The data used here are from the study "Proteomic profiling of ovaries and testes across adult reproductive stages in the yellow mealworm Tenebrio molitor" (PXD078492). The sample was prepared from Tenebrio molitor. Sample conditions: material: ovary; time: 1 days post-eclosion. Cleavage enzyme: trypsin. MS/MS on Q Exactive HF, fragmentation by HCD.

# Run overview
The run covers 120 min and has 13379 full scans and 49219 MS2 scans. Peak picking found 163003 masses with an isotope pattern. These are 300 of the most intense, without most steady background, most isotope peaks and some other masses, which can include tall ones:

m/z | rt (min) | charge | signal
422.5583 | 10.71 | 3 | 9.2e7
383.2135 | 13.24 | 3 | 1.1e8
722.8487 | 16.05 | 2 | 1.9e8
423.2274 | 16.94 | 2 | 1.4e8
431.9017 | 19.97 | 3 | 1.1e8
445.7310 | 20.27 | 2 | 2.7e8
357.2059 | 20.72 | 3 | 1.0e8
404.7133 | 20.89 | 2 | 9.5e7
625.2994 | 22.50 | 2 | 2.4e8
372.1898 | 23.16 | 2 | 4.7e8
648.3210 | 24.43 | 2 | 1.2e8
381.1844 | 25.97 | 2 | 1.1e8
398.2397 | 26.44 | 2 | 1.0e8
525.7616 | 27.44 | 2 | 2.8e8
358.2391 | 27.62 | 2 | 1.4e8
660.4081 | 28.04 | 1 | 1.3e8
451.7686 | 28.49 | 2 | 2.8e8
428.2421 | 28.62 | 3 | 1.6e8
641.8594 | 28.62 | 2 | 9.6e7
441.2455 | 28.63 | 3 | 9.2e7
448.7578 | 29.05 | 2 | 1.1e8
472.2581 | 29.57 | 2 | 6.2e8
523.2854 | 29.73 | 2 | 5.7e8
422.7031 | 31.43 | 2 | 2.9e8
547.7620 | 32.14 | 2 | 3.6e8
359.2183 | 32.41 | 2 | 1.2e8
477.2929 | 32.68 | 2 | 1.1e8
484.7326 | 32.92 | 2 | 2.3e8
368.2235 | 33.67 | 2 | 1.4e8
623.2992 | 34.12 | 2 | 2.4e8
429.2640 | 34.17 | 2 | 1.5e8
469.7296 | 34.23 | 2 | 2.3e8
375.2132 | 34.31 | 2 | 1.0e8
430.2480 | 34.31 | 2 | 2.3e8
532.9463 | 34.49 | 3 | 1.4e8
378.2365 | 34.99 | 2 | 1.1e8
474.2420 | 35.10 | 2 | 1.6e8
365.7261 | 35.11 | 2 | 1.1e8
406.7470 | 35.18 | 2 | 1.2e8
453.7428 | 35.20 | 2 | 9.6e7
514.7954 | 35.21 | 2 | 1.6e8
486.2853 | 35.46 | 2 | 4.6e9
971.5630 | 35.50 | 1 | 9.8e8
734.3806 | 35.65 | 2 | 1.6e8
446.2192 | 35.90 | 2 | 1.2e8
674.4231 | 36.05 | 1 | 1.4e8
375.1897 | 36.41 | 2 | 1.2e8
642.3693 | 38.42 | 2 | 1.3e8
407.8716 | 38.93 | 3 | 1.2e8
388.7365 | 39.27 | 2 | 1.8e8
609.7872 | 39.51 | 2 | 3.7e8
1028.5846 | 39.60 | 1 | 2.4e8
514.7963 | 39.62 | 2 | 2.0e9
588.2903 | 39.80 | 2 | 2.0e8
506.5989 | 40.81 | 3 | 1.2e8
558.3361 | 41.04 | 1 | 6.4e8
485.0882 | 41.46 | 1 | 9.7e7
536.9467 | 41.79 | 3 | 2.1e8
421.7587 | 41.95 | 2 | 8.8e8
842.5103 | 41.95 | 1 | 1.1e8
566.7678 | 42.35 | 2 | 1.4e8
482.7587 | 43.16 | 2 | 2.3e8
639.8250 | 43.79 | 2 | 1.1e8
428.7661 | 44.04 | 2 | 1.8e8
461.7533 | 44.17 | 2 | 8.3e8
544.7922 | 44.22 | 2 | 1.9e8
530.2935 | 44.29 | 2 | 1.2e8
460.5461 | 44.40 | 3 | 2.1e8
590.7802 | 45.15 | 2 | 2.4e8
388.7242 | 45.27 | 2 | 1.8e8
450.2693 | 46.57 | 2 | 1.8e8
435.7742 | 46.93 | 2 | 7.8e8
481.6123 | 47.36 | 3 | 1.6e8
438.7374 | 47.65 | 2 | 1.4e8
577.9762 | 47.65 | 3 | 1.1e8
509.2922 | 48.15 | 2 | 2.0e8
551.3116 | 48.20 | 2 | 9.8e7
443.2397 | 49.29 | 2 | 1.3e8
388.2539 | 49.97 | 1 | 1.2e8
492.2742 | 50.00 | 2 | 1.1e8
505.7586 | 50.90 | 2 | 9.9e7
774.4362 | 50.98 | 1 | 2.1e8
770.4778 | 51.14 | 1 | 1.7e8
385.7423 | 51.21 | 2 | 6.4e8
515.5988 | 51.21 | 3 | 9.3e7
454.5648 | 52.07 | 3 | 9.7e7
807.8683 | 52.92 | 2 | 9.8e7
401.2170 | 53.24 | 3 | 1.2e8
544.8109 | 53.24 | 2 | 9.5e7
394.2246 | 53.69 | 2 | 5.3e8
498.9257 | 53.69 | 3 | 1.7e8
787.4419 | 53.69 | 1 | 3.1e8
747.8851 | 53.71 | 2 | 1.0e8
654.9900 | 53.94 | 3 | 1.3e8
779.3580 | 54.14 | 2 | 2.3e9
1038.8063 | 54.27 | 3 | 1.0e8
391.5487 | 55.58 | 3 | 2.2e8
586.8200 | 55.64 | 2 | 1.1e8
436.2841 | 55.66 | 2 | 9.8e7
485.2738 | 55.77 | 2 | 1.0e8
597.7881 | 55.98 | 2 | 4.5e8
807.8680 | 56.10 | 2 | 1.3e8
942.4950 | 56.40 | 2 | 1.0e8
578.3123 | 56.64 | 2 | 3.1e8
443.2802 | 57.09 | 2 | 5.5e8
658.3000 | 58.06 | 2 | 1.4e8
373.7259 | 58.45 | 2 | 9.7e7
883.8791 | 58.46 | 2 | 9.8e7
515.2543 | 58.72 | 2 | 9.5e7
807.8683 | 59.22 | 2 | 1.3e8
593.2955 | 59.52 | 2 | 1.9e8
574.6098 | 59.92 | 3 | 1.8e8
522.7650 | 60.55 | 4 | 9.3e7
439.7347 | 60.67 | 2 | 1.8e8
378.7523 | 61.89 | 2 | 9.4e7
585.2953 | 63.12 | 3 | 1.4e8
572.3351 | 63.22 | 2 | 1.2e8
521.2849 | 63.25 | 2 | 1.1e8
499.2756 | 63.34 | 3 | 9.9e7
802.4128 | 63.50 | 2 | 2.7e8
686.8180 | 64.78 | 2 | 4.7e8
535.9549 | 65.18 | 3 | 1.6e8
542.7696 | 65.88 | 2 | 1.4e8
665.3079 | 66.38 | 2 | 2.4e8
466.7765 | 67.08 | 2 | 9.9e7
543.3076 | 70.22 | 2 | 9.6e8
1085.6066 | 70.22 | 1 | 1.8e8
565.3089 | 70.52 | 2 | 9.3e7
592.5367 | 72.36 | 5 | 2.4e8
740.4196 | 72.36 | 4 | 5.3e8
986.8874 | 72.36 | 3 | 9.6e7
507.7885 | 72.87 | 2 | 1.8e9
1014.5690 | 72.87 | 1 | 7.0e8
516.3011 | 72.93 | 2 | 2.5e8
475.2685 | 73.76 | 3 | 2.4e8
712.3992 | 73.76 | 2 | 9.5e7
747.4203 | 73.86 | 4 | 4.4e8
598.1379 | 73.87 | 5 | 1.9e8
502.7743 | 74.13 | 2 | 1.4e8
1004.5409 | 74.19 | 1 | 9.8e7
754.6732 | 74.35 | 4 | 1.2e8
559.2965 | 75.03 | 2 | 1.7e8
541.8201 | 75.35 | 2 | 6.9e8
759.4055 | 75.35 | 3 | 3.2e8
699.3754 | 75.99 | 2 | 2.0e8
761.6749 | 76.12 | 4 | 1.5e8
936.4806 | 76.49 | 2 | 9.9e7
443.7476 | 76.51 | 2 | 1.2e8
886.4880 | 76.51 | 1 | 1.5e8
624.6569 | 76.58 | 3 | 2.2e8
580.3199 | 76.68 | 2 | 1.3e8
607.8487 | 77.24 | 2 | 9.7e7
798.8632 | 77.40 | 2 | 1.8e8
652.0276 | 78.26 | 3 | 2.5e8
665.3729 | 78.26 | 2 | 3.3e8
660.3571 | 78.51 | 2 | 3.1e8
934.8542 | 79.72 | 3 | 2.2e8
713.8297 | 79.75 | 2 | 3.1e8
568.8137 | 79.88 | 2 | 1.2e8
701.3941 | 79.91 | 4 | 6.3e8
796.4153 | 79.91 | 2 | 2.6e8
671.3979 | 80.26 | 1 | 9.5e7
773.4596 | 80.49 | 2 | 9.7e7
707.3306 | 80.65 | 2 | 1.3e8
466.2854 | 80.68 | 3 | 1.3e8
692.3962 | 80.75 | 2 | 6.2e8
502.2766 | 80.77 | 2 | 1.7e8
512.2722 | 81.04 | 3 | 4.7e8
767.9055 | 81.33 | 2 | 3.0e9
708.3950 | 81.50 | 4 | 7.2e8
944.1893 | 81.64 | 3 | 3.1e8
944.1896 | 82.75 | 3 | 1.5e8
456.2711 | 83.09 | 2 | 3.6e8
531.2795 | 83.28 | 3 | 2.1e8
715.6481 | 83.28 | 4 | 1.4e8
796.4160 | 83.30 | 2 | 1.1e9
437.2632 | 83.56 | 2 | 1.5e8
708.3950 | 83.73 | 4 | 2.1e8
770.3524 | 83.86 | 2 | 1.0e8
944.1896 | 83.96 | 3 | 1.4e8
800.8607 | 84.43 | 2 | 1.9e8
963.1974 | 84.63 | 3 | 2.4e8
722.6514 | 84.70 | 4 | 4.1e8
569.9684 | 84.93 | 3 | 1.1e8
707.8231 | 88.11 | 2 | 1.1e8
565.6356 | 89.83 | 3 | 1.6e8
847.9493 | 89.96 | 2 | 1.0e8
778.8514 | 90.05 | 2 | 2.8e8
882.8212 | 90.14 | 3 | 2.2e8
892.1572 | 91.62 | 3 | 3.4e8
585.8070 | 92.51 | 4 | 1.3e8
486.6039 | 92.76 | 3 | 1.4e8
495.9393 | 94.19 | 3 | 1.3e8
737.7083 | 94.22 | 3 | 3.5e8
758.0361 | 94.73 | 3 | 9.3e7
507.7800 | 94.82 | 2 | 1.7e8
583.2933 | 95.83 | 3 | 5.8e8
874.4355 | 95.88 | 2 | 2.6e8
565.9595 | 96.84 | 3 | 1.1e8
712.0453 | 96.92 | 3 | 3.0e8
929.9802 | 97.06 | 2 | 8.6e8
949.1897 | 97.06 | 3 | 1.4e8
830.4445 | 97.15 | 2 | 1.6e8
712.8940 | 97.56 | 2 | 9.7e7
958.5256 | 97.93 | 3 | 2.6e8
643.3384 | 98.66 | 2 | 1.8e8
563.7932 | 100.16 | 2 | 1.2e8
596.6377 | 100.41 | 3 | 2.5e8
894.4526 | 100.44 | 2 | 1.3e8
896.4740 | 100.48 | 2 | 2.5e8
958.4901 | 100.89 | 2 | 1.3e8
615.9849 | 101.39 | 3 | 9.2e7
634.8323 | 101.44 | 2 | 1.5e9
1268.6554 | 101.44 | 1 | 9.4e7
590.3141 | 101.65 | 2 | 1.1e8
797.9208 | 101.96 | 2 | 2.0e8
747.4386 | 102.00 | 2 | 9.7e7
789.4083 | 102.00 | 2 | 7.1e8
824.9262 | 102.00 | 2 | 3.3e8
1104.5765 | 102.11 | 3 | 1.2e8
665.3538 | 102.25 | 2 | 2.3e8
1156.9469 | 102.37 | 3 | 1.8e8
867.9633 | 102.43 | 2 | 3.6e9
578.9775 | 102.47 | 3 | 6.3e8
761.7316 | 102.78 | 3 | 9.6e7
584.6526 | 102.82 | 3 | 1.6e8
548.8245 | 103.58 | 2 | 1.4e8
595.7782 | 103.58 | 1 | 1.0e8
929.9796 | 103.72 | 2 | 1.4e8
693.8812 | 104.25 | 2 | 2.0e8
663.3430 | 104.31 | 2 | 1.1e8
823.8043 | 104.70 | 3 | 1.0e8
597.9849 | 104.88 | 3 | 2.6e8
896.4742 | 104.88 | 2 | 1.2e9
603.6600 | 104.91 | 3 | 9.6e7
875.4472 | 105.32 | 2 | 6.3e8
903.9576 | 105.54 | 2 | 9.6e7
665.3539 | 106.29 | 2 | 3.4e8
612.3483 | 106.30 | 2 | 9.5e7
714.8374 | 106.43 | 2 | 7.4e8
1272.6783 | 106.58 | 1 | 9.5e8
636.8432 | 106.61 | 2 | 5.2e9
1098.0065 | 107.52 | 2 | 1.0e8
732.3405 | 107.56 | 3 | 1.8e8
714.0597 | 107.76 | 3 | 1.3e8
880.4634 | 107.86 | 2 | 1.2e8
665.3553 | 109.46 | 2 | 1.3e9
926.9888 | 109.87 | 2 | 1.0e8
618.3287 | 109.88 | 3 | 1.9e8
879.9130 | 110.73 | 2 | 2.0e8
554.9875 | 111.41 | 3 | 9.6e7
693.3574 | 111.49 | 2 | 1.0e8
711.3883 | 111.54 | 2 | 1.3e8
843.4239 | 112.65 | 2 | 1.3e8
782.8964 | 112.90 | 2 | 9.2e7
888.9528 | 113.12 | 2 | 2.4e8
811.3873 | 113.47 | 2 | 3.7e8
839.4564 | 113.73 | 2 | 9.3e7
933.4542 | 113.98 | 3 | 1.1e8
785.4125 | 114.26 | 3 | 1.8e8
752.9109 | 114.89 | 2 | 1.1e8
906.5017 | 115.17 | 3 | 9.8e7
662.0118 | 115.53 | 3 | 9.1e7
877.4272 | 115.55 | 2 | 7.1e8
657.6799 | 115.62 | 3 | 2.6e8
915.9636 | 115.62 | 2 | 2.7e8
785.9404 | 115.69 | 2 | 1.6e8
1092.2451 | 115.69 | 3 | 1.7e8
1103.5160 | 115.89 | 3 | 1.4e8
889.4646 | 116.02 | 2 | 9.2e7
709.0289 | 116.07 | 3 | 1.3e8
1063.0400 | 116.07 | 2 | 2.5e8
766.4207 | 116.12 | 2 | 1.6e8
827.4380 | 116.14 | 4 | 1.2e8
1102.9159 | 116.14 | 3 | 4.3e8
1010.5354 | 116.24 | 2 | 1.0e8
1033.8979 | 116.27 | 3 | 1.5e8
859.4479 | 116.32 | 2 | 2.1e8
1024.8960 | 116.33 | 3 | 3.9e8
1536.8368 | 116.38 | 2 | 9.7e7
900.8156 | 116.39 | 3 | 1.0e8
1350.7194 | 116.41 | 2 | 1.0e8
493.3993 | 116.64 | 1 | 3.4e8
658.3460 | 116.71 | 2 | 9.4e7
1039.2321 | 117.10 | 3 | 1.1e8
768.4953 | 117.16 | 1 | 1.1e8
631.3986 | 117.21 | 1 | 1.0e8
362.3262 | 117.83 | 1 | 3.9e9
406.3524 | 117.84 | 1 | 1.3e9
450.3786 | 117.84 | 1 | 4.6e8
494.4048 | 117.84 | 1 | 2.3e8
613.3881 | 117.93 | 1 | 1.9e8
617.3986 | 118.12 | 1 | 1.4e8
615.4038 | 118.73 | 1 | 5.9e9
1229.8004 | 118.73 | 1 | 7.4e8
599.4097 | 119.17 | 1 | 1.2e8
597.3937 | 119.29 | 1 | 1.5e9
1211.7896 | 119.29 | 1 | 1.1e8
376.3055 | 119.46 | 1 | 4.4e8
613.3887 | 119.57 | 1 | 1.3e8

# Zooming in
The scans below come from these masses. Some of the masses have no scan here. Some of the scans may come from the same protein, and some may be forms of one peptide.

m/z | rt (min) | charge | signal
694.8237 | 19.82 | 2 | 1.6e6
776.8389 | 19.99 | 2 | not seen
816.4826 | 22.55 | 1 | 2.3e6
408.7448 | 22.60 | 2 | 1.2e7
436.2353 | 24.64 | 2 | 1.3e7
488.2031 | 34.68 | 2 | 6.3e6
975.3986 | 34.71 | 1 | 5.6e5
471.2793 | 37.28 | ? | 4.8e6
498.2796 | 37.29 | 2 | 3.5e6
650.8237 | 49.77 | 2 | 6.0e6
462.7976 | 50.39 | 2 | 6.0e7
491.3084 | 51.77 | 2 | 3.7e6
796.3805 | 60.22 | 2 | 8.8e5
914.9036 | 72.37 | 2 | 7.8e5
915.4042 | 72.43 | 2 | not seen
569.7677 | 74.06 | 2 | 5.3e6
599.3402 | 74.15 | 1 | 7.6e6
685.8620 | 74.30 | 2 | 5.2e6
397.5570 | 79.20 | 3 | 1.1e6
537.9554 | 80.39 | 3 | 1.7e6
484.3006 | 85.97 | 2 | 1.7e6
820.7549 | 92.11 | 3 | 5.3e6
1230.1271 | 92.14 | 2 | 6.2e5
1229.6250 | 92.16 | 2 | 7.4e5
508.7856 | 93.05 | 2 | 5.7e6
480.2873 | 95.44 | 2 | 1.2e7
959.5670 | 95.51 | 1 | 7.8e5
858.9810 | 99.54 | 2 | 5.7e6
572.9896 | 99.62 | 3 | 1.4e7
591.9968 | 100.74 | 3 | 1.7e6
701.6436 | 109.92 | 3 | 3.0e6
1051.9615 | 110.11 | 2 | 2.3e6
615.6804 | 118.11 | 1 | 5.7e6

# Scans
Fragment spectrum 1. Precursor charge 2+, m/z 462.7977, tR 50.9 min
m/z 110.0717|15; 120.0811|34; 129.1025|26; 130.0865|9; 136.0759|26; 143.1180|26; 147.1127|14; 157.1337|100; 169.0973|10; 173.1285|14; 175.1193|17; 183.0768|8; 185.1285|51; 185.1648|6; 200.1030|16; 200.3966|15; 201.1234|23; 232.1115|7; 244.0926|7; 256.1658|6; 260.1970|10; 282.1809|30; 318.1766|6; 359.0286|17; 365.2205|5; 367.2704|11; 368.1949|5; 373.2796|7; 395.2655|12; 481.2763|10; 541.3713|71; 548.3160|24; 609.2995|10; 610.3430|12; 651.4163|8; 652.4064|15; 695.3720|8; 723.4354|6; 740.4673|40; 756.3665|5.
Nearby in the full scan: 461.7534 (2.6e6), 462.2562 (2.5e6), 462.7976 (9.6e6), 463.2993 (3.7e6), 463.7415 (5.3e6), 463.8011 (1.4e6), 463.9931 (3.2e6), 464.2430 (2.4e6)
Assignments: 147.1127 [y1], 260.1970 [y2], 373.2796 [y3], 541.3713 [y5], 740.4673 [y7], 185.1285 [b2], 256.1658 [b3], 481.2763 [b5], 129.1025 [y1-H2O], 130.0865 [y1-NH3], 652.4064 [y6-NH3], 723.4354 [y7-NH3], 157.1337 [a2], 169.0973 [internal PA], 200.1030 [internal AQ], 282.1809 [internal PAL], 368.1949 [internal AQPA], 395.2655 [internal PALI]
Rank 1: ALAQPALIK (99%)

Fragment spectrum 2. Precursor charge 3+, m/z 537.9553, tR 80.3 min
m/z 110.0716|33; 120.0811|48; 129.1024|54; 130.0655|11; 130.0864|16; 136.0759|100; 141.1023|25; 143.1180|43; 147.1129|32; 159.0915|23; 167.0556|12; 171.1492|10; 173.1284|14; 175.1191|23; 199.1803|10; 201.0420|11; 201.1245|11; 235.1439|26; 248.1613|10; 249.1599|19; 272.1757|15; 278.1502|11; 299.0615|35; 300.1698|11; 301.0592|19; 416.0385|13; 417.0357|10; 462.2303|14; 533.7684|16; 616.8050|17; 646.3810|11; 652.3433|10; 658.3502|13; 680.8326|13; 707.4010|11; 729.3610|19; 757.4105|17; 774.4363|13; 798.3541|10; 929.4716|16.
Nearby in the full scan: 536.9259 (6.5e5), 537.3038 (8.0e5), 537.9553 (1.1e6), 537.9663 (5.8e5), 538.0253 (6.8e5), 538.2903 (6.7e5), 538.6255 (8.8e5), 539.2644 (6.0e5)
Assignments: 147.1129 [y1], 929.4716 [y8], 533.7684 [y9++], 129.1024 [y1-H2O], 130.0864 [y1-NH3], 235.1439 [a2], 110.0716 [immonium H], 120.0811 [immonium F], 136.0759 [immonium Y]
Rank 1: VYAVLHGSQLSFYK (60%)

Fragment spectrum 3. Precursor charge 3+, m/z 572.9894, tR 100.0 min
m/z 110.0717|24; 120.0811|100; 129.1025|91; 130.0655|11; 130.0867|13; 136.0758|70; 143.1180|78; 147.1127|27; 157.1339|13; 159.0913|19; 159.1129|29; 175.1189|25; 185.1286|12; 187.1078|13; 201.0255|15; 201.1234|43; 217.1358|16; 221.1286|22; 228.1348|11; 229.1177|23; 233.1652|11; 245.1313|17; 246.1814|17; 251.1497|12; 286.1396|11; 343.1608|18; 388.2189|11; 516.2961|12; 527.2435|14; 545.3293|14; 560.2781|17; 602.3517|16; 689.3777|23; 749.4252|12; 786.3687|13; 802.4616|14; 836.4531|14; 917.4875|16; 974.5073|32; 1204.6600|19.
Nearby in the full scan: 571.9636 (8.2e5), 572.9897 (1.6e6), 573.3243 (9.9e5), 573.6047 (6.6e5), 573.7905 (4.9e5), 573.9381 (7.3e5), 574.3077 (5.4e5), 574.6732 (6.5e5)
Assignments: 147.1127 [y1], 246.1814 [y2], 602.3517 [y5], 749.4252 [y6], 836.4531 [y7], 1204.6600 [y11], 229.1177 [b2], 286.1396 [b3], 129.1025 [y1-H2O], 130.0867 [y1-NH3], 201.1234 [a2], 343.1608 [internal QDV], 120.0811 [immonium F]
Rank 1: VEGVKPSLASFLQDVK (99%)

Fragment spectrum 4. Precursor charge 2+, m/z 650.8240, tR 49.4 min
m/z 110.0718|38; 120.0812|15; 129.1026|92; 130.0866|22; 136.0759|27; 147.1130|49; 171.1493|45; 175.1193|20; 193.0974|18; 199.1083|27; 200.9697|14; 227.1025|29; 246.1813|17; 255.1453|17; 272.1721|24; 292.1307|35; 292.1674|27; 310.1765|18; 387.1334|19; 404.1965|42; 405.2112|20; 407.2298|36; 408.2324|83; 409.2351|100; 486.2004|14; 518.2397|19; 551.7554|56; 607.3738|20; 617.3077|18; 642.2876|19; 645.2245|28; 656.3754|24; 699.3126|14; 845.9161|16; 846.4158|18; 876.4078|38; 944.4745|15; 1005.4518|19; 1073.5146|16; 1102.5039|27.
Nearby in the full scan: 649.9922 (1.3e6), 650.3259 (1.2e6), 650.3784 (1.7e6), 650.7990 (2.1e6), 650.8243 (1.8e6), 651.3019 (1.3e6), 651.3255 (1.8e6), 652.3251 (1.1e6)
Assignments: 147.1130 [y1], 404.1965 [y3], 518.2397 [y4], 617.3077 [y5], 876.4078 [y7], 1005.4518 [y8], 1102.5039 [y9], 551.7554 [y9++], 129.1026 [y1-H2O], 130.0866 [y1-NH3], 407.2298 [b4-H2O], 171.1493 [a2], 387.1334 [internal PEC[+57.0215]], 486.2004 [internal VPEC[+57.0215]], 699.3126 [internal PEC[+57.0215]VVN]
Rank 1: VVPEC[+57.0215]VVNPC[+57.0215]K (99%)

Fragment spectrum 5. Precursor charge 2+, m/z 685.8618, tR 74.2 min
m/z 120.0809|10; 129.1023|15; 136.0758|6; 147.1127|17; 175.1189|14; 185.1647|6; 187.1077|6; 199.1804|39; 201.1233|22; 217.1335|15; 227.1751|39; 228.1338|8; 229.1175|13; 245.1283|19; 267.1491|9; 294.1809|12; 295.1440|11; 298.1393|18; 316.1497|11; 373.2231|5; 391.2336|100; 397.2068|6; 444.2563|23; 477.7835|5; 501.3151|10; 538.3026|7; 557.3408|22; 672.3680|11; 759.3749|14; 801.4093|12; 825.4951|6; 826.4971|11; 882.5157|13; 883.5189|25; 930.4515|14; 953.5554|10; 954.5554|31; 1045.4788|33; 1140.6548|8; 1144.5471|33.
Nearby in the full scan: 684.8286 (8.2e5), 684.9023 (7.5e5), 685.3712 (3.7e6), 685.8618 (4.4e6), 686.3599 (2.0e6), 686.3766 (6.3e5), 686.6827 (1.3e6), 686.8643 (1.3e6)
Assignments: 175.1189 [y1], 444.2563 [y4], 557.3408 [y5], 672.3680 [y6], 801.4093 [y7], 930.4515 [y8], 1045.4788 [y9], 1144.5471 [y10], 227.1751 [b2], 199.1804 [a2], 397.2068 [internal DLPA]
Rank 1: ILVDEEDLPATR (99%)

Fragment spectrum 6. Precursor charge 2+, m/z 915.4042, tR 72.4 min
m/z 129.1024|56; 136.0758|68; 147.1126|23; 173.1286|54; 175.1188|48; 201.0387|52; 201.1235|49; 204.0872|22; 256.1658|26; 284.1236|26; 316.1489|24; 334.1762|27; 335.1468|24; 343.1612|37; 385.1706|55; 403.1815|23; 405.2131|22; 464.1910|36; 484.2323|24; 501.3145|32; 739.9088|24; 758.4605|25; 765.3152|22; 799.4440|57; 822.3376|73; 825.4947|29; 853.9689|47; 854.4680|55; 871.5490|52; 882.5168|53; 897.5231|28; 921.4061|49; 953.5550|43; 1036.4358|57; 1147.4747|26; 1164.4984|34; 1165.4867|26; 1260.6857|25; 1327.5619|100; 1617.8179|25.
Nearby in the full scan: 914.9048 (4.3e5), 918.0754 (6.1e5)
Assignments: 175.1188 [y1], 335.1468 [y2], 464.1910 [y3], 765.3152 [y6], 822.3376 [y7], 921.4061 [y8], 1036.4358 [y9], 1164.4984 [y10], 1327.5619 [y11], 201.1235 [b2], 316.1489 [b3], 403.1815 [b4], 1147.4747 [y10-NH3], 385.1706 [b4-H2O], 484.2323 [b5-H2O], 173.1286 [a2], 343.1612 [internal QDV], 136.0758 [immonium Y]
Rank 1: TVDSVYQDVGSVDEC[+57.0215]R selected as M+1 (99%)

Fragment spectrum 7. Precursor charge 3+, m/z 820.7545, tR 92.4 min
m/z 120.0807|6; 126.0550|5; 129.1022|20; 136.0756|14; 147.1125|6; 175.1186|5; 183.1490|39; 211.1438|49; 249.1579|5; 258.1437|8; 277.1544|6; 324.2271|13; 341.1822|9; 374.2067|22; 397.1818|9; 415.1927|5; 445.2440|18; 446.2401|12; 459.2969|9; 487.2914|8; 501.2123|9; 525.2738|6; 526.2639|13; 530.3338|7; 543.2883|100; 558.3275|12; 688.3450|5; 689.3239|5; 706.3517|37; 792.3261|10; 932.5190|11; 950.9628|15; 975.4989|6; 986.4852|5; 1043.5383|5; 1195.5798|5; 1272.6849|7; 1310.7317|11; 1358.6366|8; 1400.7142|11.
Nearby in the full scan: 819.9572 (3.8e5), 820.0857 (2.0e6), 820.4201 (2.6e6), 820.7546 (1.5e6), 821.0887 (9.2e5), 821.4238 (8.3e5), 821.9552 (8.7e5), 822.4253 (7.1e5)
Assignments: 147.1125 [y1], 446.2401 [y4], 543.2883 [y5], 706.3517 [y6], 932.5190 [y8], 1400.7142 [y12], 950.9628 [y16++], 986.4852 [y17++], 211.1438 [b2], 324.2271 [b3], 487.2914 [b4], 558.3275 [b5], 129.1022 [y1-H2O], 258.1437 [y2-NH3], 526.2639 [y5-NH3], 689.3239 [y6-NH3], 183.1490 [a2], 459.2969 [a4], 530.3338 [a5], 249.1579 [internal LY-CO], 277.1544 [internal LY], 341.1822 [internal PDK], 374.2067 [internal PLY], 397.1818 [internal PGNQ], 445.2440 [internal PLYA], 501.2123 [internal PDKC[+57.0215]], 136.0756 [immonium Y]
Rank 1: LPLYAPDKC[+57.0215]PENQLLYPGNQK selected as M+2 (99%)

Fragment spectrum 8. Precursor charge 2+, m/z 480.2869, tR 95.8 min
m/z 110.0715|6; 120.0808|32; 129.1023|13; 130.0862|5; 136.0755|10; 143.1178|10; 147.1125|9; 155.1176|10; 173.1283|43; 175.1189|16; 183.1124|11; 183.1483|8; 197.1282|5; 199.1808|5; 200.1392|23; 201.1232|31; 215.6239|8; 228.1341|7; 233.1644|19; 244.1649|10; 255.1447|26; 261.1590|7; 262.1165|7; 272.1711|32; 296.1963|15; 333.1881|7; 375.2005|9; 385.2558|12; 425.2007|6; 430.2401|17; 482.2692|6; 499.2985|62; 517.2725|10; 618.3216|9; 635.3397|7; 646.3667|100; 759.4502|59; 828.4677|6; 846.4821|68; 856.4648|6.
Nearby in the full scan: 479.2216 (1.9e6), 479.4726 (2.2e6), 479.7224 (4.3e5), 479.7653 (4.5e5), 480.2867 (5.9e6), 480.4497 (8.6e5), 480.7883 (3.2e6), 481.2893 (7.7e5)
Assignments: 175.1189 [y1], 272.1711 [y2], 385.2558 [y3], 499.2985 [y4], 646.3667 [y5], 759.4502 [y6], 846.4821 [y7], 201.1232 [b2], 255.1447 [y2-NH3], 482.2692 [y4-NH3], 828.4677 [y7-H2O], 183.1124 [b2-H2O], 296.1963 [b3-H2O], 173.1283 [a2], 200.1392 [internal NI-CO], 228.1341 [internal NI], 233.1644 [internal LF-CO], 261.1590 [internal LF], 262.1165 [internal FN], 375.2005 [internal LFN], 120.0808 [immonium F]
Rank 1: LSLFNIPR (99%)

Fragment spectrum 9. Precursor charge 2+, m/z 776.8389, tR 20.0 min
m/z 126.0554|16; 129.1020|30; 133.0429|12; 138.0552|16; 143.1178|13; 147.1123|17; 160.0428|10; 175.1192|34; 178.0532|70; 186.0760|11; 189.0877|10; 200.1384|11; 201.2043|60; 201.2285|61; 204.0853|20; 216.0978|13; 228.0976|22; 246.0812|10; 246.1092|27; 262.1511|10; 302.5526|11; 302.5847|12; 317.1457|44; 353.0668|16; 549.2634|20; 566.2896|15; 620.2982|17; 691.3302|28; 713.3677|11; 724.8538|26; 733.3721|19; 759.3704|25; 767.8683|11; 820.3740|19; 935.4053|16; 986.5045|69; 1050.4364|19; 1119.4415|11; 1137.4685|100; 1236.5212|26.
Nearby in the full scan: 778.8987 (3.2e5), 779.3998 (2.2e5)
Assignments: 175.1192 [y1], 549.2634 [y5], 620.2982 [y6], 691.3302 [y7], 820.3740 [y8], 935.4053 [y9], 1050.4364 [y10], 1137.4685 [y11], 1236.5212 [y12], 189.0877 [b2], 246.1092 [b3], 317.1457 [b4], 1119.4415 [y11-H2O], 228.0976 [b3-H2O], 216.0978 [internal SGA]
Rank 1: TSGAVSDDEAAGTSER (99%)

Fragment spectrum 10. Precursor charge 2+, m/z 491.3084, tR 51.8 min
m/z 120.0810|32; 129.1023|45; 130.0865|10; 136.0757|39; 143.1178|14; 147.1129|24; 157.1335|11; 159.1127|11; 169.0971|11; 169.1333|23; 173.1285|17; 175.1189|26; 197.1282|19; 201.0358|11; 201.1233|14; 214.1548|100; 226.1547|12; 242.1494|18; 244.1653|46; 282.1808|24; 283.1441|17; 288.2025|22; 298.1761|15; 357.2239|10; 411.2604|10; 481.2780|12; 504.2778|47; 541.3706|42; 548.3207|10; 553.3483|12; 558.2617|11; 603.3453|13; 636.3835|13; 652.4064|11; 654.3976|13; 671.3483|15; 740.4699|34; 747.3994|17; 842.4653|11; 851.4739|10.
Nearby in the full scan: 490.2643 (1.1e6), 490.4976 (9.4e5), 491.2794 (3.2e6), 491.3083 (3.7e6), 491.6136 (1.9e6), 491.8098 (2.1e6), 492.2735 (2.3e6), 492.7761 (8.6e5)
Assignments: 147.1129 [y1], 541.3706 [y5], 740.4699 [y7], 242.1494 [b2], 129.1023 [y1-H2O], 130.0865 [y1-NH3], 652.4064 [y6-NH3], 214.1548 [a2], 282.1808 [internal PAL]
Rank 1: [+57.0215]-ALAQPALIK (35%); alternatively QLVNVALPK (5%)
More than one peptide fits the precursor and some of the fragments.

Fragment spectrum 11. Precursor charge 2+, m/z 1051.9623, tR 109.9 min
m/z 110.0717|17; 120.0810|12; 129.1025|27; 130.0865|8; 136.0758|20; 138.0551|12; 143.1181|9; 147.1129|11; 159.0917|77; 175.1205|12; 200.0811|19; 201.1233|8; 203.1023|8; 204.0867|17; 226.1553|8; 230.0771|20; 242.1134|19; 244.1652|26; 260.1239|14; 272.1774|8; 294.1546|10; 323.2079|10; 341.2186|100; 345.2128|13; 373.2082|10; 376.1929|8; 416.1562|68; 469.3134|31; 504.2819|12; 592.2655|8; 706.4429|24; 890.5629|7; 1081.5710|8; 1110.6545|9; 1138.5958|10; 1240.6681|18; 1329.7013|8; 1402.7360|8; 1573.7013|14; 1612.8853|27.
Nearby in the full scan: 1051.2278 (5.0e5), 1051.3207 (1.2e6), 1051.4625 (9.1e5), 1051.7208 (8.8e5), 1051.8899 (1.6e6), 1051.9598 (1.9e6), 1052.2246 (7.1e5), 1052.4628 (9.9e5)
Assignments: 147.1129 [y1], 244.1652 [y2], 341.2186 [y3], 504.2819 [y4], 1081.5710 [y9], 1138.5958 [y10], 230.0771 [b2], 416.1562 [b3], 129.1025 [y1-H2O], 130.0865 [y1-NH3], 226.1553 [y2-H2O], 323.2079 [y3-H2O], 120.0810 [immonium F], 136.0758 [immonium Y], 159.0917 [immonium W]
Rank 1: NDWIC[+57.0215]DC[+57.0215]GPGFIYYPPK selected as M+1 (99%)

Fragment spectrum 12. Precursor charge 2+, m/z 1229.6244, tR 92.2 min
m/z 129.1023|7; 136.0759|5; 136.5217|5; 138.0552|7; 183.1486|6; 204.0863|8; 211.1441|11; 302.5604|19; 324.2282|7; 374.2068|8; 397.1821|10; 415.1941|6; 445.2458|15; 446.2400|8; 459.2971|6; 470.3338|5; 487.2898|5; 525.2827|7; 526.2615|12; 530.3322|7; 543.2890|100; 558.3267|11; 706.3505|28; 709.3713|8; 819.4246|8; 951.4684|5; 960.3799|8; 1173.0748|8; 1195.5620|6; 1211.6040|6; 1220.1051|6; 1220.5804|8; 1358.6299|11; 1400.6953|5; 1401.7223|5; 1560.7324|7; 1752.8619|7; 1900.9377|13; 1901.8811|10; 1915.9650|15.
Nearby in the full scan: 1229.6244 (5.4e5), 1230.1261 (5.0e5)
Assignments: 446.2400 [y4], 543.2890 [y5], 706.3505 [y6], 819.4246 [y7], 1400.6953 [y12], 1560.7324 [y13], 1900.9377 [y16], 1173.0748 [y20++], 211.1441 [b2], 324.2282 [b3], 487.2898 [b4], 558.3267 [b5], 1915.9650 [b16], 129.1023 [y1-H2O], 526.2615 [y5-NH3], 183.1486 [a2], 459.2971 [a4], 530.3322 [a5], 374.2068 [internal PLY], 397.1821 [internal PGNQ], 445.2458 [internal PLYA], 136.0759 [immonium Y]
Rank 1: LPLYAPDKC[+57.0215]PENQLLYPGNQK (99%)

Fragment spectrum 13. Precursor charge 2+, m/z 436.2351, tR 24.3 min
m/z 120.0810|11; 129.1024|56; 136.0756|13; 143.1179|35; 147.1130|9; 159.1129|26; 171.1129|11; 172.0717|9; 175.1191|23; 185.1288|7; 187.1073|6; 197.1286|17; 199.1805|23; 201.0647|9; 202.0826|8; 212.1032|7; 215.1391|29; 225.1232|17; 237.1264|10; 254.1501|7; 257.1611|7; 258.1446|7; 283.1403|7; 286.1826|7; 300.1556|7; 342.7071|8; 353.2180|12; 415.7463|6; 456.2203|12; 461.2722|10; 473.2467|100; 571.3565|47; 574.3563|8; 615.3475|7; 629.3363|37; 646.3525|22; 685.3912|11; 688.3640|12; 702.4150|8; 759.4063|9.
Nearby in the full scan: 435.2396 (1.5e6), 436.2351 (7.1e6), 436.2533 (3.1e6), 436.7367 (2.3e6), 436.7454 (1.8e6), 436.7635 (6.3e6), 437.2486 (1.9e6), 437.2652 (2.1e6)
Assignments: 175.1191 [y1], 473.2467 [y4], 237.1264 [y4++], 629.3363 [y6], 300.1556 [b3], 456.2203 [y4-NH3], 225.1232 [b2-H2O], 215.1391 [a2], 254.1501 [internal GVP]
Rank 1: ELGVPNSR (70%)

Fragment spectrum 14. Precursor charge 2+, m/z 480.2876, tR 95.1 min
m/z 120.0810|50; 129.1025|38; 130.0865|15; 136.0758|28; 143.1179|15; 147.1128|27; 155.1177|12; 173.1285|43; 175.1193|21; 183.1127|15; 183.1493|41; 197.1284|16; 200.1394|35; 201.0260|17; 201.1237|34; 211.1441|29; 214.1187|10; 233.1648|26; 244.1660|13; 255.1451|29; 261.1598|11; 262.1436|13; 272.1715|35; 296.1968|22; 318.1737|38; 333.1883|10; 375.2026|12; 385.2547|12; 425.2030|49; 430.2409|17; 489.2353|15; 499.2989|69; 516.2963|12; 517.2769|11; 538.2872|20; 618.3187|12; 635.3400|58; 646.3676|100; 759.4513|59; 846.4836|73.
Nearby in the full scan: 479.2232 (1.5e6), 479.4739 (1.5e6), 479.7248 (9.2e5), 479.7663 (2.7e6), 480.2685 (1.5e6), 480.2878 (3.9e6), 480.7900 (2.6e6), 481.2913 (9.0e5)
Same precursor as scan 8. The peaks in common include scan 8's b2, y1, y2, y3, y4, y5, y6 and y7.
Assignments: 175.1193 [y1], 272.1715 [y2], 385.2547 [y3], 499.2989 [y4], 646.3676 [y5], 759.4513 [y6], 846.4836 [y7], 201.1237 [b2], 255.1451 [y2-NH3], 183.1127 [b2-H2O], 296.1968 [b3-H2O], 173.1285 [a2], 183.1493 [internal IP-CO], 211.1441 [internal IP], 233.1648 [internal LF-CO], 261.1598 [internal LF], 375.2026 [internal LFN], 120.0810 [immonium F]
Rank 1: LSLFNIPR (99%)

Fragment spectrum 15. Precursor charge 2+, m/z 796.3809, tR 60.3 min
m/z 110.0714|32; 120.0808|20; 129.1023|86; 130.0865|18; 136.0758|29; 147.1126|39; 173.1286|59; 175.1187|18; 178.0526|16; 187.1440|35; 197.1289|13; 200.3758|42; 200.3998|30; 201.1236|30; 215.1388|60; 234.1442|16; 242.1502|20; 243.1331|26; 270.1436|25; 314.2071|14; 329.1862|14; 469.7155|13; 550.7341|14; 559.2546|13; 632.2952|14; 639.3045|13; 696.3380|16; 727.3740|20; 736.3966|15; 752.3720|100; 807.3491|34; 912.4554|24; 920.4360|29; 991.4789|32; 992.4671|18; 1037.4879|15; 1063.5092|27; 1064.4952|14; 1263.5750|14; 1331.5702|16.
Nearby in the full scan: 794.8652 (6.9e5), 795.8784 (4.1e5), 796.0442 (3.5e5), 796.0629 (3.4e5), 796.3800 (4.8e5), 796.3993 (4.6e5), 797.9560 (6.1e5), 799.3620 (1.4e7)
Assignments: 147.1126 [y1], 807.3491 [y7], 920.4360 [y8], 991.4789 [y9], 243.1331 [b2], 129.1023 [y1-H2O], 130.0865 [y1-NH3], 215.1388 [a2]
Rank 1: LEEDLALSDDTNQK selected as M+1 (85%)

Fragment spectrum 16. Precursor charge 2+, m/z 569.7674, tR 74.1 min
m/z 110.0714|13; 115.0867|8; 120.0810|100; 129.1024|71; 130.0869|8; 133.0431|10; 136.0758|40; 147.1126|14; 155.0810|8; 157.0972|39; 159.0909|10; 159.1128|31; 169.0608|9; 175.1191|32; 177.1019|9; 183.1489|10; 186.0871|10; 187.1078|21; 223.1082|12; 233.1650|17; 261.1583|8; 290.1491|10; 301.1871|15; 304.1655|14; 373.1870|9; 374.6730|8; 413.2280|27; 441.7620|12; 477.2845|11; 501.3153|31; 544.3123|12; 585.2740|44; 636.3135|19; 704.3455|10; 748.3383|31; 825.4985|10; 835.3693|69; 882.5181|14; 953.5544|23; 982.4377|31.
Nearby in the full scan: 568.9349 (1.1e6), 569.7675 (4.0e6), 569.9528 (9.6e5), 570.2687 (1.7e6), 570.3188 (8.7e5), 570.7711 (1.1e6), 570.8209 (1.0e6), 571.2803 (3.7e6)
Assignments: 175.1191 [y1], 982.4377 [y7], 157.0972 [b1], 304.1655 [b2], 704.3455 [b5], 835.3693 [b6], 129.1024 [a1], 120.0810 [immonium F]
Rank 1: [+43.0058]-LFRDEMER (65%)

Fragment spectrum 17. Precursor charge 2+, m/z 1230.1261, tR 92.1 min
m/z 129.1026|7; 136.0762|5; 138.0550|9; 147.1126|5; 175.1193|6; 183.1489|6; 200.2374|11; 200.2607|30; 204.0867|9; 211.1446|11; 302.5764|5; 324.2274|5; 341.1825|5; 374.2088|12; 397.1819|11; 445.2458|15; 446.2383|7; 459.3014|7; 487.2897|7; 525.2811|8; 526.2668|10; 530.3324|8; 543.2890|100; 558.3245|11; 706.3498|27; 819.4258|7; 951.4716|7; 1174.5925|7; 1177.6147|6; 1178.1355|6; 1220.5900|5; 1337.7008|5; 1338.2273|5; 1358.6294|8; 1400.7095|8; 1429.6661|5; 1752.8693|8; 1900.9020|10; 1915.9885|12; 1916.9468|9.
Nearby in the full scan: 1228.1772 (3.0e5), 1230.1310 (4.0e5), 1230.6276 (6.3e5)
Assignments: 147.1126 [y1], 446.2383 [y4], 543.2890 [y5], 706.3498 [y6], 819.4258 [y7], 1400.7095 [y12], 1900.9020 [y16], 211.1446 [b2], 324.2274 [b3], 487.2897 [b4], 558.3245 [b5], 1752.8693 [b15], 1915.9885 [b16], 129.1026 [y1-H2O], 526.2668 [y5-NH3], 183.1489 [a2], 530.3324 [a5], 341.1825 [internal PDK], 374.2088 [internal PLY], 397.1819 [internal PGNQ], 445.2458 [internal PLYA], 136.0762 [immonium Y]
Rank 1: LPLYAPDKC[+57.0215]PENQLLYPGNQK selected as M+1 (99%)

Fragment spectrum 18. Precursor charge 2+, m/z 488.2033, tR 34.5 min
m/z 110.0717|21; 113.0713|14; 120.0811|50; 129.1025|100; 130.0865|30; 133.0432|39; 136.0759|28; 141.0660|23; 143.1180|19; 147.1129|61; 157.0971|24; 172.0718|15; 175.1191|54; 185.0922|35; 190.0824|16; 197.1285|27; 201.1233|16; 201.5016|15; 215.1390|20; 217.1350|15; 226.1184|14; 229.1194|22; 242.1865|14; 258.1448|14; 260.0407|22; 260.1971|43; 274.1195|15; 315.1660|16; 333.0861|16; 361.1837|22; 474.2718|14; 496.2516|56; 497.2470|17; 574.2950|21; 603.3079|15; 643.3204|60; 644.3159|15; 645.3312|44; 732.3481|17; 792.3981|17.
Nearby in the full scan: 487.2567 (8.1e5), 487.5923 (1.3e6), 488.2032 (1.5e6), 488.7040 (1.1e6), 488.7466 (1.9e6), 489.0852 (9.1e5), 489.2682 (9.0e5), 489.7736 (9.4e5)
Assignments: 175.1191 [y1], 496.2516 [y4], 643.3204 [y5], 333.0861 [b3], 120.0811 [immonium F], 133.0432 [immonium C(cam)], 136.0759 [immonium Y]
Rank 1: DGC[+57.0215]FSAYR (90%)

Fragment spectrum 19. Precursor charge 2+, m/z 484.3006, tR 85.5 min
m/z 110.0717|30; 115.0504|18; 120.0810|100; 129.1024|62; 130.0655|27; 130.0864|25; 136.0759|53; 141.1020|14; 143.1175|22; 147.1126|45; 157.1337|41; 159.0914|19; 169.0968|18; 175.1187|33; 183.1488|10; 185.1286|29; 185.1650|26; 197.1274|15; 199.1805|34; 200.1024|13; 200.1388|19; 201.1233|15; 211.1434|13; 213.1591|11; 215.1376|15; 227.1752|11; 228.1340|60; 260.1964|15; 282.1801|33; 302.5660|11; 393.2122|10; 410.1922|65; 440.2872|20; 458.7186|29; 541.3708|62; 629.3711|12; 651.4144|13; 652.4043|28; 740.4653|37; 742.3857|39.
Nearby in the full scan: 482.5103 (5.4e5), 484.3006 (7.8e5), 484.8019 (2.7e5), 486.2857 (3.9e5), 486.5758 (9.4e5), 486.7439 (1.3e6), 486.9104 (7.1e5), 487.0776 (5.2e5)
Relative to scan 1, the neutral mass is about 43.01 Da heavier. Shared peaks include scan 1's y1, y2, y5 and y7. Shifted by that mass: scan 1's b2 to 228.1340.
Assignments: 147.1126 [y1], 260.1964 [y2], 541.3708 [y5], 740.4653 [y7], 115.0504 [b1], 228.1340 [b2], 129.1024 [y1-H2O], 130.0864 [y1-NH3], 652.4043 [y6-NH3], 200.1388 [a2], 282.1801 [internal PAL]
Rank 1: [+43.0058]-ALAQPALIK (80%)

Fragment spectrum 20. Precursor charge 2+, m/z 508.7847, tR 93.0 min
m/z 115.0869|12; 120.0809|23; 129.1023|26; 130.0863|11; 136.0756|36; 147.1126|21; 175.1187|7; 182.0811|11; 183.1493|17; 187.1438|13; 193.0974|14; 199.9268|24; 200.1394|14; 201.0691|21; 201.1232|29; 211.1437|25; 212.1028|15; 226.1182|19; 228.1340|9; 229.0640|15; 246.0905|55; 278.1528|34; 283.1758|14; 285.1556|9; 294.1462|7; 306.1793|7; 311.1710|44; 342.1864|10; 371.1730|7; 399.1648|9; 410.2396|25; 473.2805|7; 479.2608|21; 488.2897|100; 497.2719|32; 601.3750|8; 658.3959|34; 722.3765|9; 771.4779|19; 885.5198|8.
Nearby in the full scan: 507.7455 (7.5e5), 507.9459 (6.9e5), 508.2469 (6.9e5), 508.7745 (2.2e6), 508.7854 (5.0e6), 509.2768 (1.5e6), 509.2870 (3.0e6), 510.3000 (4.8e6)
Assignments: 147.1126 [y1], 278.1528 [y2], 488.2897 [y4], 601.3750 [y5], 658.3959 [y6], 771.4779 [y7], 885.5198 [y8], 246.0905 [b2], 129.1023 [y1-H2O], 130.0863 [y1-NH3], 229.0640 [b2-NH3], 399.1648 [b4-NH3], 285.1556 [internal NLG], 342.1864 [internal PIM]
Rank 1: MNLGIPIMK (99%)

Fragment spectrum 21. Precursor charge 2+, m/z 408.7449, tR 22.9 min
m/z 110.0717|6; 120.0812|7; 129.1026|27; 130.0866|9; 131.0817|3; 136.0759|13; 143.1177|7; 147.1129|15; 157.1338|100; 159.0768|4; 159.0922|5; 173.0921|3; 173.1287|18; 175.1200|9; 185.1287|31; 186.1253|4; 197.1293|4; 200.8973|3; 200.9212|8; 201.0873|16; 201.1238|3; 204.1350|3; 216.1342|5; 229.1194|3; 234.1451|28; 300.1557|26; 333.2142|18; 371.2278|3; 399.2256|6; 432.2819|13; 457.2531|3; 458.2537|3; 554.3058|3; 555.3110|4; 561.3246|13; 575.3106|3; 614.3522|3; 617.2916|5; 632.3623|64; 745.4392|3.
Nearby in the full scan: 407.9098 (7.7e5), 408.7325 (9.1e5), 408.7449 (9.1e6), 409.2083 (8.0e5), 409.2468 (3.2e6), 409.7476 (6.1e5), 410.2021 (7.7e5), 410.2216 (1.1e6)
Assignments: 147.1129 [y1], 234.1451 [y2], 333.2142 [y3], 432.2819 [y4], 561.3246 [y5], 632.3623 [y6], 745.4392 [y7], 185.1287 [b2], 129.1026 [y1-H2O], 130.0866 [y1-NH3], 216.1342 [y2-H2O], 614.3522 [y6-H2O], 157.1338 [a2], 173.0921 [internal AE-CO], 201.0873 [internal AE], 201.1238 [internal EV-CO], 229.1194 [internal EV], 300.1557 [internal AEV], 399.2256 [internal AEVV]
Rank 1: ALAEVVSK (99%)

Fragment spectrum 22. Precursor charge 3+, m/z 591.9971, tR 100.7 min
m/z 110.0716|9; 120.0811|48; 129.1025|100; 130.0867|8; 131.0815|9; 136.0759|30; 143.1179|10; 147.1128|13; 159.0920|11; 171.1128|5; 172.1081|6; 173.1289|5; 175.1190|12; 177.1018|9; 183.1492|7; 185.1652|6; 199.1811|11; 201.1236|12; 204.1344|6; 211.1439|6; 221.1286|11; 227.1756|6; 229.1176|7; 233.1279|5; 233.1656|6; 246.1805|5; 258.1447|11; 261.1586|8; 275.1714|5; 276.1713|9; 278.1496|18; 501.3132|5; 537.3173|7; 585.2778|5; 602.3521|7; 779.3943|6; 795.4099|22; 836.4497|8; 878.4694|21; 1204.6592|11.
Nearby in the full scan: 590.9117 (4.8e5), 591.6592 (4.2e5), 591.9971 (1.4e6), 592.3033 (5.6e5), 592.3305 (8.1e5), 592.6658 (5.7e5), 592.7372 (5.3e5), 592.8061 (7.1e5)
Assignments: 147.1128 [y1], 246.1805 [y2], 602.3521 [y5], 836.4497 [y7], 1204.6592 [y11], 130.0867 [y1-NH3], 129.1025 [a1], 258.1447 [a2], 173.1289 [internal SL-CO], 201.1236 [internal SL], 233.1656 [internal FL-CO], 261.1586 [internal FL], 120.0811 [immonium F]
Rank 1: [+57.0215]-VEGVKPSLASFLQDVK (25%); alternatively VEGVK[+57.0215]PSLASFLQDVK (5%)
The site of the modification is ambiguous.

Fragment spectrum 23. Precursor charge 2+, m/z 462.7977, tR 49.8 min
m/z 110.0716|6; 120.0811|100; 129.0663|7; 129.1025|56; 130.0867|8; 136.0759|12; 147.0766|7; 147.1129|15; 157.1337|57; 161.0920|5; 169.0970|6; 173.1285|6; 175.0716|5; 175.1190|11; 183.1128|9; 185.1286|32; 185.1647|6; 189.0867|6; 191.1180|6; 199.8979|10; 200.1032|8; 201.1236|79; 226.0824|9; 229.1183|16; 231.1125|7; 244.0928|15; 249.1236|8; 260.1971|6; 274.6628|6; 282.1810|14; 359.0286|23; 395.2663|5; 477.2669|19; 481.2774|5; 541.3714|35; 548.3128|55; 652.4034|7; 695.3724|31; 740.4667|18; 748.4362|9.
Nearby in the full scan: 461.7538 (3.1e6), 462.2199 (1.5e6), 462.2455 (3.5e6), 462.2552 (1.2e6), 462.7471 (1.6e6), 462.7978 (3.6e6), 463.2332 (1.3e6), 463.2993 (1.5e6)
The same precursor as scan 1. Shared peaks include scan 1's b2, b5, y1, y2, y5 and y7.
Assignments: 147.1129 [y1], 260.1971 [y2], 541.3714 [y5], 740.4667 [y7], 185.1286 [b2], 481.2774 [b5], 129.1025 [y1-H2O], 130.0867 [y1-NH3], 652.4034 [y6-NH3], 157.1337 [a2], 282.1810 [internal PAL], 395.2663 [internal PALI]
Rank 1: ALAQPALIK (99%)

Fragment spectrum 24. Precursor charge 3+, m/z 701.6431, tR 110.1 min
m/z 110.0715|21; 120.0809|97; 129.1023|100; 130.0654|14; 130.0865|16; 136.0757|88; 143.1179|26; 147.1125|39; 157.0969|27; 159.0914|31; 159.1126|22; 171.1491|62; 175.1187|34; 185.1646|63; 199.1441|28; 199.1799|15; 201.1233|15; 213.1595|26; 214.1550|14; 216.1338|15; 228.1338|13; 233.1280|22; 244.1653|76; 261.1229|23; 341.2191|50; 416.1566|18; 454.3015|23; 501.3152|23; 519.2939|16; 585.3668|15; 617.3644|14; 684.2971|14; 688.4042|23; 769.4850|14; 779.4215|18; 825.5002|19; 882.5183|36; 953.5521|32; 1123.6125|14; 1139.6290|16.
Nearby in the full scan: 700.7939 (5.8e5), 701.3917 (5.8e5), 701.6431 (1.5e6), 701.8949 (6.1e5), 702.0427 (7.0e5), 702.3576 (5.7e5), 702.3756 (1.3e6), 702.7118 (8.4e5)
Assignments: 147.1125 [y1], 244.1653 [y2], 341.2191 [y3], 416.1566 [b3], 129.1023 [y1-H2O], 130.0865 [y1-NH3], 120.0809 [immonium F], 136.0757 [immonium Y], 159.0914 [immonium W]
Rank 1: NDWIC[+57.0215]DC[+57.0215]GPGFIYYPPK selected as M+1 (55%)

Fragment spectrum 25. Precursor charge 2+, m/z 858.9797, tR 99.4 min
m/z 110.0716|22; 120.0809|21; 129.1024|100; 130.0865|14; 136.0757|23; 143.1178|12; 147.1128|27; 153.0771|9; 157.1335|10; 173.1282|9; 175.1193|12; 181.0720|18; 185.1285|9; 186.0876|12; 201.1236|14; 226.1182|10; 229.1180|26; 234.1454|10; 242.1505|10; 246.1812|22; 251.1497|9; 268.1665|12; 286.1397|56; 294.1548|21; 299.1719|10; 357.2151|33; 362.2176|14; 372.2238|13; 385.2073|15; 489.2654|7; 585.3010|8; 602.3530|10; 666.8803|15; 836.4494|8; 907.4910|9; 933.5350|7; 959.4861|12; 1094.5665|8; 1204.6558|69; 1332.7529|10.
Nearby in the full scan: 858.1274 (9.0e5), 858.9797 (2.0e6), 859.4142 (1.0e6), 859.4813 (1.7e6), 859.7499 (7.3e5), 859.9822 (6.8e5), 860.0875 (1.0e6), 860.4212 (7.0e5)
The same neutral mass as scan 3, at another charge. The peaks in common include scan 3's b2, b3, y1, y2, y5, y7 and y11.
Assignments: 147.1128 [y1], 246.1812 [y2], 489.2654 [y4], 602.3530 [y5], 836.4494 [y7], 907.4910 [y8], 1204.6558 [y11], 1332.7529 [y12], 666.8803 [y12++], 229.1180 [b2], 286.1397 [b3], 385.2073 [b4], 129.1024 [y1-H2O], 130.0865 [y1-NH3], 201.1236 [a2], 357.2151 [a4], 157.1335 [internal LA-CO], 185.1285 [internal LA], 242.1505 [internal LQ], 120.0809 [immonium F]
Rank 1: VEGVKPSLASFLQDVK (99%)

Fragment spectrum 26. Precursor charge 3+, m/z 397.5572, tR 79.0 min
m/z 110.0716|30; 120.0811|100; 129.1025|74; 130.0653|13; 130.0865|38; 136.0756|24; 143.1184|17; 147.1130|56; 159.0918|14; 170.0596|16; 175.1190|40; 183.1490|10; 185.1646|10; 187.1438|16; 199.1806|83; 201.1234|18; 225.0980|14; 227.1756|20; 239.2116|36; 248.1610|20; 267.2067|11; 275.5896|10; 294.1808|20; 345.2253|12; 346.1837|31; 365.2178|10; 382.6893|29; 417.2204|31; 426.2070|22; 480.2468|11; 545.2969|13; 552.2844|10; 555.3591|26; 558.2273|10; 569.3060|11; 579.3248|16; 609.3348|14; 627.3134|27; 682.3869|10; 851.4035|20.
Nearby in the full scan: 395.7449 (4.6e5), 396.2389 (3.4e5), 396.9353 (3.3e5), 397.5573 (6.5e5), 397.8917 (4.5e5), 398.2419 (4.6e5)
Assignments: 147.1130 [y1], 294.1808 [y2], 365.2178 [y3], 480.2468 [y4], 627.3134 [y5], 382.6893 [y6++], 851.4035 [y7], 426.2070 [y7++], 227.1756 [b2], 129.1025 [y1-H2O], 130.0865 [y1-NH3], 199.1806 [a2], 201.1234 [internal LS], 225.0980 [internal SH], 110.0716 [immonium H], 120.0811 [immonium F]
Rank 1: ILLSHFDAFK (99%)

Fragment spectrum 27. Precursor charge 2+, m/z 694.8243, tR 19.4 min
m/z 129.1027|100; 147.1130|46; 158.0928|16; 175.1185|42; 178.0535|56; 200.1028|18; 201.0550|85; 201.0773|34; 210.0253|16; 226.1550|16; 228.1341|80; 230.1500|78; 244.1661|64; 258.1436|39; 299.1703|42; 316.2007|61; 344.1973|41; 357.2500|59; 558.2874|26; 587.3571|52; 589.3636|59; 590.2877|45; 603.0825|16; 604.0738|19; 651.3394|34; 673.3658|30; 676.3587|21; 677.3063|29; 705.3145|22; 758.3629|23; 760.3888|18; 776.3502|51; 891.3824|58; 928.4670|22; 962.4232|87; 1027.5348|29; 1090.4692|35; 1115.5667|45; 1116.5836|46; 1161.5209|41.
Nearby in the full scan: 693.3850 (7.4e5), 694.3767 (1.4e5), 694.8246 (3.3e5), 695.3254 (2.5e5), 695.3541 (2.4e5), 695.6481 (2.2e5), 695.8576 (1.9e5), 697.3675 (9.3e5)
Assignments: 175.1185 [y1], 590.2877 [y6], 705.3145 [y7], 776.3502 [y8], 891.3824 [y9], 962.4232 [y10], 1090.4692 [y11], 1161.5209 [y12], 228.1341 [b2], 299.1703 [b3], 158.0928 [y1-NH3]
Rank 1: INAQADADSSGPSR (99%)

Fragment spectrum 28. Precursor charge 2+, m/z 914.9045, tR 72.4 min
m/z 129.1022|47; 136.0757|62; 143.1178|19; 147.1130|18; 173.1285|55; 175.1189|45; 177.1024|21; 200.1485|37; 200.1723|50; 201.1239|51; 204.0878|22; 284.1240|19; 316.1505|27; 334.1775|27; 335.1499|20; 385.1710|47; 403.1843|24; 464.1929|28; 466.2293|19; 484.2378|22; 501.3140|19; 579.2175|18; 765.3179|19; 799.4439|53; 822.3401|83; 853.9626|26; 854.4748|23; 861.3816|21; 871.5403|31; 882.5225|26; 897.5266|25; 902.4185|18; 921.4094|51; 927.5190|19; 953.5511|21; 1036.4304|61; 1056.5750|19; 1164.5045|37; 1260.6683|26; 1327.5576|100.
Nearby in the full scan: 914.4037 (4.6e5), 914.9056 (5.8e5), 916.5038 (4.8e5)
Assignments: 175.1189 [y1], 335.1499 [y2], 464.1929 [y3], 579.2175 [y4], 765.3179 [y6], 822.3401 [y7], 921.4094 [y8], 1036.4304 [y9], 1164.5045 [y10], 1327.5576 [y11], 201.1239 [b2], 316.1505 [b3], 403.1843 [b4], 385.1710 [b4-H2O], 484.2378 [b5-H2O], 173.1285 [a2], 136.0757 [immonium Y]
Rank 1: TVDSVYQDVGSVDEC[+57.0215]R (99%)
Likely co-fragmented peptide: GIYAYGFEKPSAIQQR, charge 2, m/z 914.47; its peaks: 334.1775 [b3], 799.4439 [y7], 1056.5750 [y9], 1260.6683 [y11]

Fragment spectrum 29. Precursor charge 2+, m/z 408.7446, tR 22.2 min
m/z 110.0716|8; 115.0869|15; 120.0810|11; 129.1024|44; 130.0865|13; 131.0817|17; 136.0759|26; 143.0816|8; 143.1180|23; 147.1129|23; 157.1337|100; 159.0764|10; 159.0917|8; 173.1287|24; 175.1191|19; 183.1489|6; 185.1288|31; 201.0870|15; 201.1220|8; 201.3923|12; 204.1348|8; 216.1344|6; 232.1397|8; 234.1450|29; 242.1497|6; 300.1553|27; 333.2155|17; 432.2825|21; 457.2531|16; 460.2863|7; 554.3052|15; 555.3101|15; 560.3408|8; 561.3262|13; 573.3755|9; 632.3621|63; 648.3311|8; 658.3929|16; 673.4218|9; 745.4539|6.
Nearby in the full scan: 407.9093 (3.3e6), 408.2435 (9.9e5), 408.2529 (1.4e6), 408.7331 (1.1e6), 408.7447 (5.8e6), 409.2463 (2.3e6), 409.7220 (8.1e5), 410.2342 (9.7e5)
Same precursor as scan 21. Shared peaks include that scan's b2, y1, y2, y3, y4, y5, y6 and y7.
Assignments: 147.1129 [y1], 234.1450 [y2], 333.2155 [y3], 432.2825 [y4], 561.3262 [y5], 632.3621 [y6], 745.4539 [y7], 185.1288 [b2], 129.1024 [y1-H2O], 130.0865 [y1-NH3], 216.1344 [y2-H2O], 157.1337 [a2], 201.0870 [internal AE], 300.1553 [internal AEV]
Rank 1: ALAEVVSK (99%)

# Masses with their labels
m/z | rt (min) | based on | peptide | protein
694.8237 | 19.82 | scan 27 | INAQADADSSGPSR | PH domain-containing protein (A0A8J6LEL6)
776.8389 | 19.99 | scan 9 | TSGAVSDDEAAGTSER | PH domain-containing protein (A0A8J6LEL6)
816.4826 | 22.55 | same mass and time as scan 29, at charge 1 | ALAEVVSK | CRAL-TRIO domain-containing protein (A0A8J6HGX4)
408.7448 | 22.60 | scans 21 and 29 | ALAEVVSK | CRAL-TRIO domain-containing protein (A0A8J6HGX4)
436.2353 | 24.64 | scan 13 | ELGVPNSR (uncertain) | CRAL-TRIO domain-containing protein (A0A8J6HGX4), if the peptide is right
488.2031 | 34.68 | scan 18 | DGC[+57.0215]FSAYR | DUF4789 domain-containing protein (A0A8J6HQ61)
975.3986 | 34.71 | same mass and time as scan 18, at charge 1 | DGC[+57.0215]FSAYR | DUF4789 domain-containing protein (A0A8J6HQ61)
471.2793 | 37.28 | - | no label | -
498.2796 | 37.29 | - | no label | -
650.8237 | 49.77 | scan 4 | VVPEC[+57.0215]VVNPC[+57.0215]K | DUF4789 domain-containing protein (A0A8J6HQ61)
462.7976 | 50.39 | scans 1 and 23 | ALAQPALIK | Uncharacterized protein (A0A8J6LE66)
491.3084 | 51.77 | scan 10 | [+57.0215]-ALAQPALIK (only a guess) | Uncharacterized protein (A0A8J6LE66), if the peptide is right
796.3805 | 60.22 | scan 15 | LEEDLALSDDTNQK selected as M+1 | -
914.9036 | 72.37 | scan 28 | TVDSVYQDVGSVDEC[+57.0215]R | ZP domain-containing protein (A0A8J6H7L0)
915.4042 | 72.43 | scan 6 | TVDSVYQDVGSVDEC[+57.0215]R selected as M+1 | ZP domain-containing protein (A0A8J6H7L0)
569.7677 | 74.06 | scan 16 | [+43.0058]-LFRDEMER (uncertain) | Lateral signaling target protein 2 homolog (A0A8J6H7C2), if the peptide is right
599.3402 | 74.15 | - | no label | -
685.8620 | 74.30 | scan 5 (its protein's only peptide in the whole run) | ILVDEEDLPATR | 6-phosphogluconolactonase (A0A8J6LF68) (rests on one peptide)
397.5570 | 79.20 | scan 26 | ILLSHFDAFK | ZP domain-containing protein (A0A8J6H7L0)
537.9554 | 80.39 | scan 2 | VYAVLHGSQLSFYK (uncertain) | PH domain-containing protein (A0A8J6LEL6), if the peptide is right
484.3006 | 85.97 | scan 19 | [+43.0058]-ALAQPALIK (uncertain) | Uncharacterized protein (A0A8J6LE66), if the peptide is right
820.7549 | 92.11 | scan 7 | LPLYAPDKC[+57.0215]PENQLLYPGNQK selected as M+2 | DUF4789 domain-containing protein (A0A8J6HQ61)
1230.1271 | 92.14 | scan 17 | LPLYAPDKC[+57.0215]PENQLLYPGNQK selected as M+1 | DUF4789 domain-containing protein (A0A8J6HQ61)
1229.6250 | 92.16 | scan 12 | LPLYAPDKC[+57.0215]PENQLLYPGNQK | DUF4789 domain-containing protein (A0A8J6HQ61)
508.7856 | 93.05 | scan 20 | MNLGIPIMK | Uncharacterized protein (A0A8J6LE66)
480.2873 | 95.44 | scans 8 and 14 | LSLFNIPR | DUF4789 domain-containing protein (A0A8J6HQ61)
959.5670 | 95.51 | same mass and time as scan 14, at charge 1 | LSLFNIPR | DUF4789 domain-containing protein (A0A8J6HQ61)
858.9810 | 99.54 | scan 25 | VEGVKPSLASFLQDVK | Uncharacterized protein (A0A8J6LE66)
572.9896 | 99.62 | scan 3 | VEGVKPSLASFLQDVK | Uncharacterized protein (A0A8J6LE66)
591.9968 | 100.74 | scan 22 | [+57.0215]-VEGVKPSLASFLQDVK (only a guess) | Uncharacterized protein (A0A8J6LE66), if the peptide is right
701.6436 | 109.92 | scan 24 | NDWIC[+57.0215]DC[+57.0215]GPGFIYYPPK selected as M+1 (uncertain) | DUF4789 domain-containing protein (A0A8J6HQ61), if the peptide is right
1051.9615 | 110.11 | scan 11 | NDWIC[+57.0215]DC[+57.0215]GPGFIYYPPK selected as M+1 | DUF4789 domain-containing protein (A0A8J6HQ61)
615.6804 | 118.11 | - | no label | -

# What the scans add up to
- Scans 1, 3, 20, 23 and 25: 3 peptides of Uncharacterized protein (GEV33_006484, A0A8J6LE66). These scans cover residues 116-140 and 174-182 of its 1602 residues. Scans 10, 19 and 22 may belong here too.
- Scans 4, 7, 8, 11, 12, 14, 17 and 18: 5 peptides of DUF4789 domain-containing protein (GEV33_004102, A0A8J6HQ61). These scans cover residues 421-466, 483-493 and 541-548 of its 737 residues. Scan 24 may belong here too.
- Scans 6, 26 and 28: 2 peptides of ZP domain-containing protein (GEV33_013273, A0A8J6H7L0). These scans cover residues 177-192 and 465-474 of its 639 residues.
- Scans 9 and 27: 2 peptides of PH domain-containing protein (GEV33_002732, A0A8J6LEL6). These scans cover residues 165-180 and 293-306 of its 330 residues. Scan 2 may belong here too.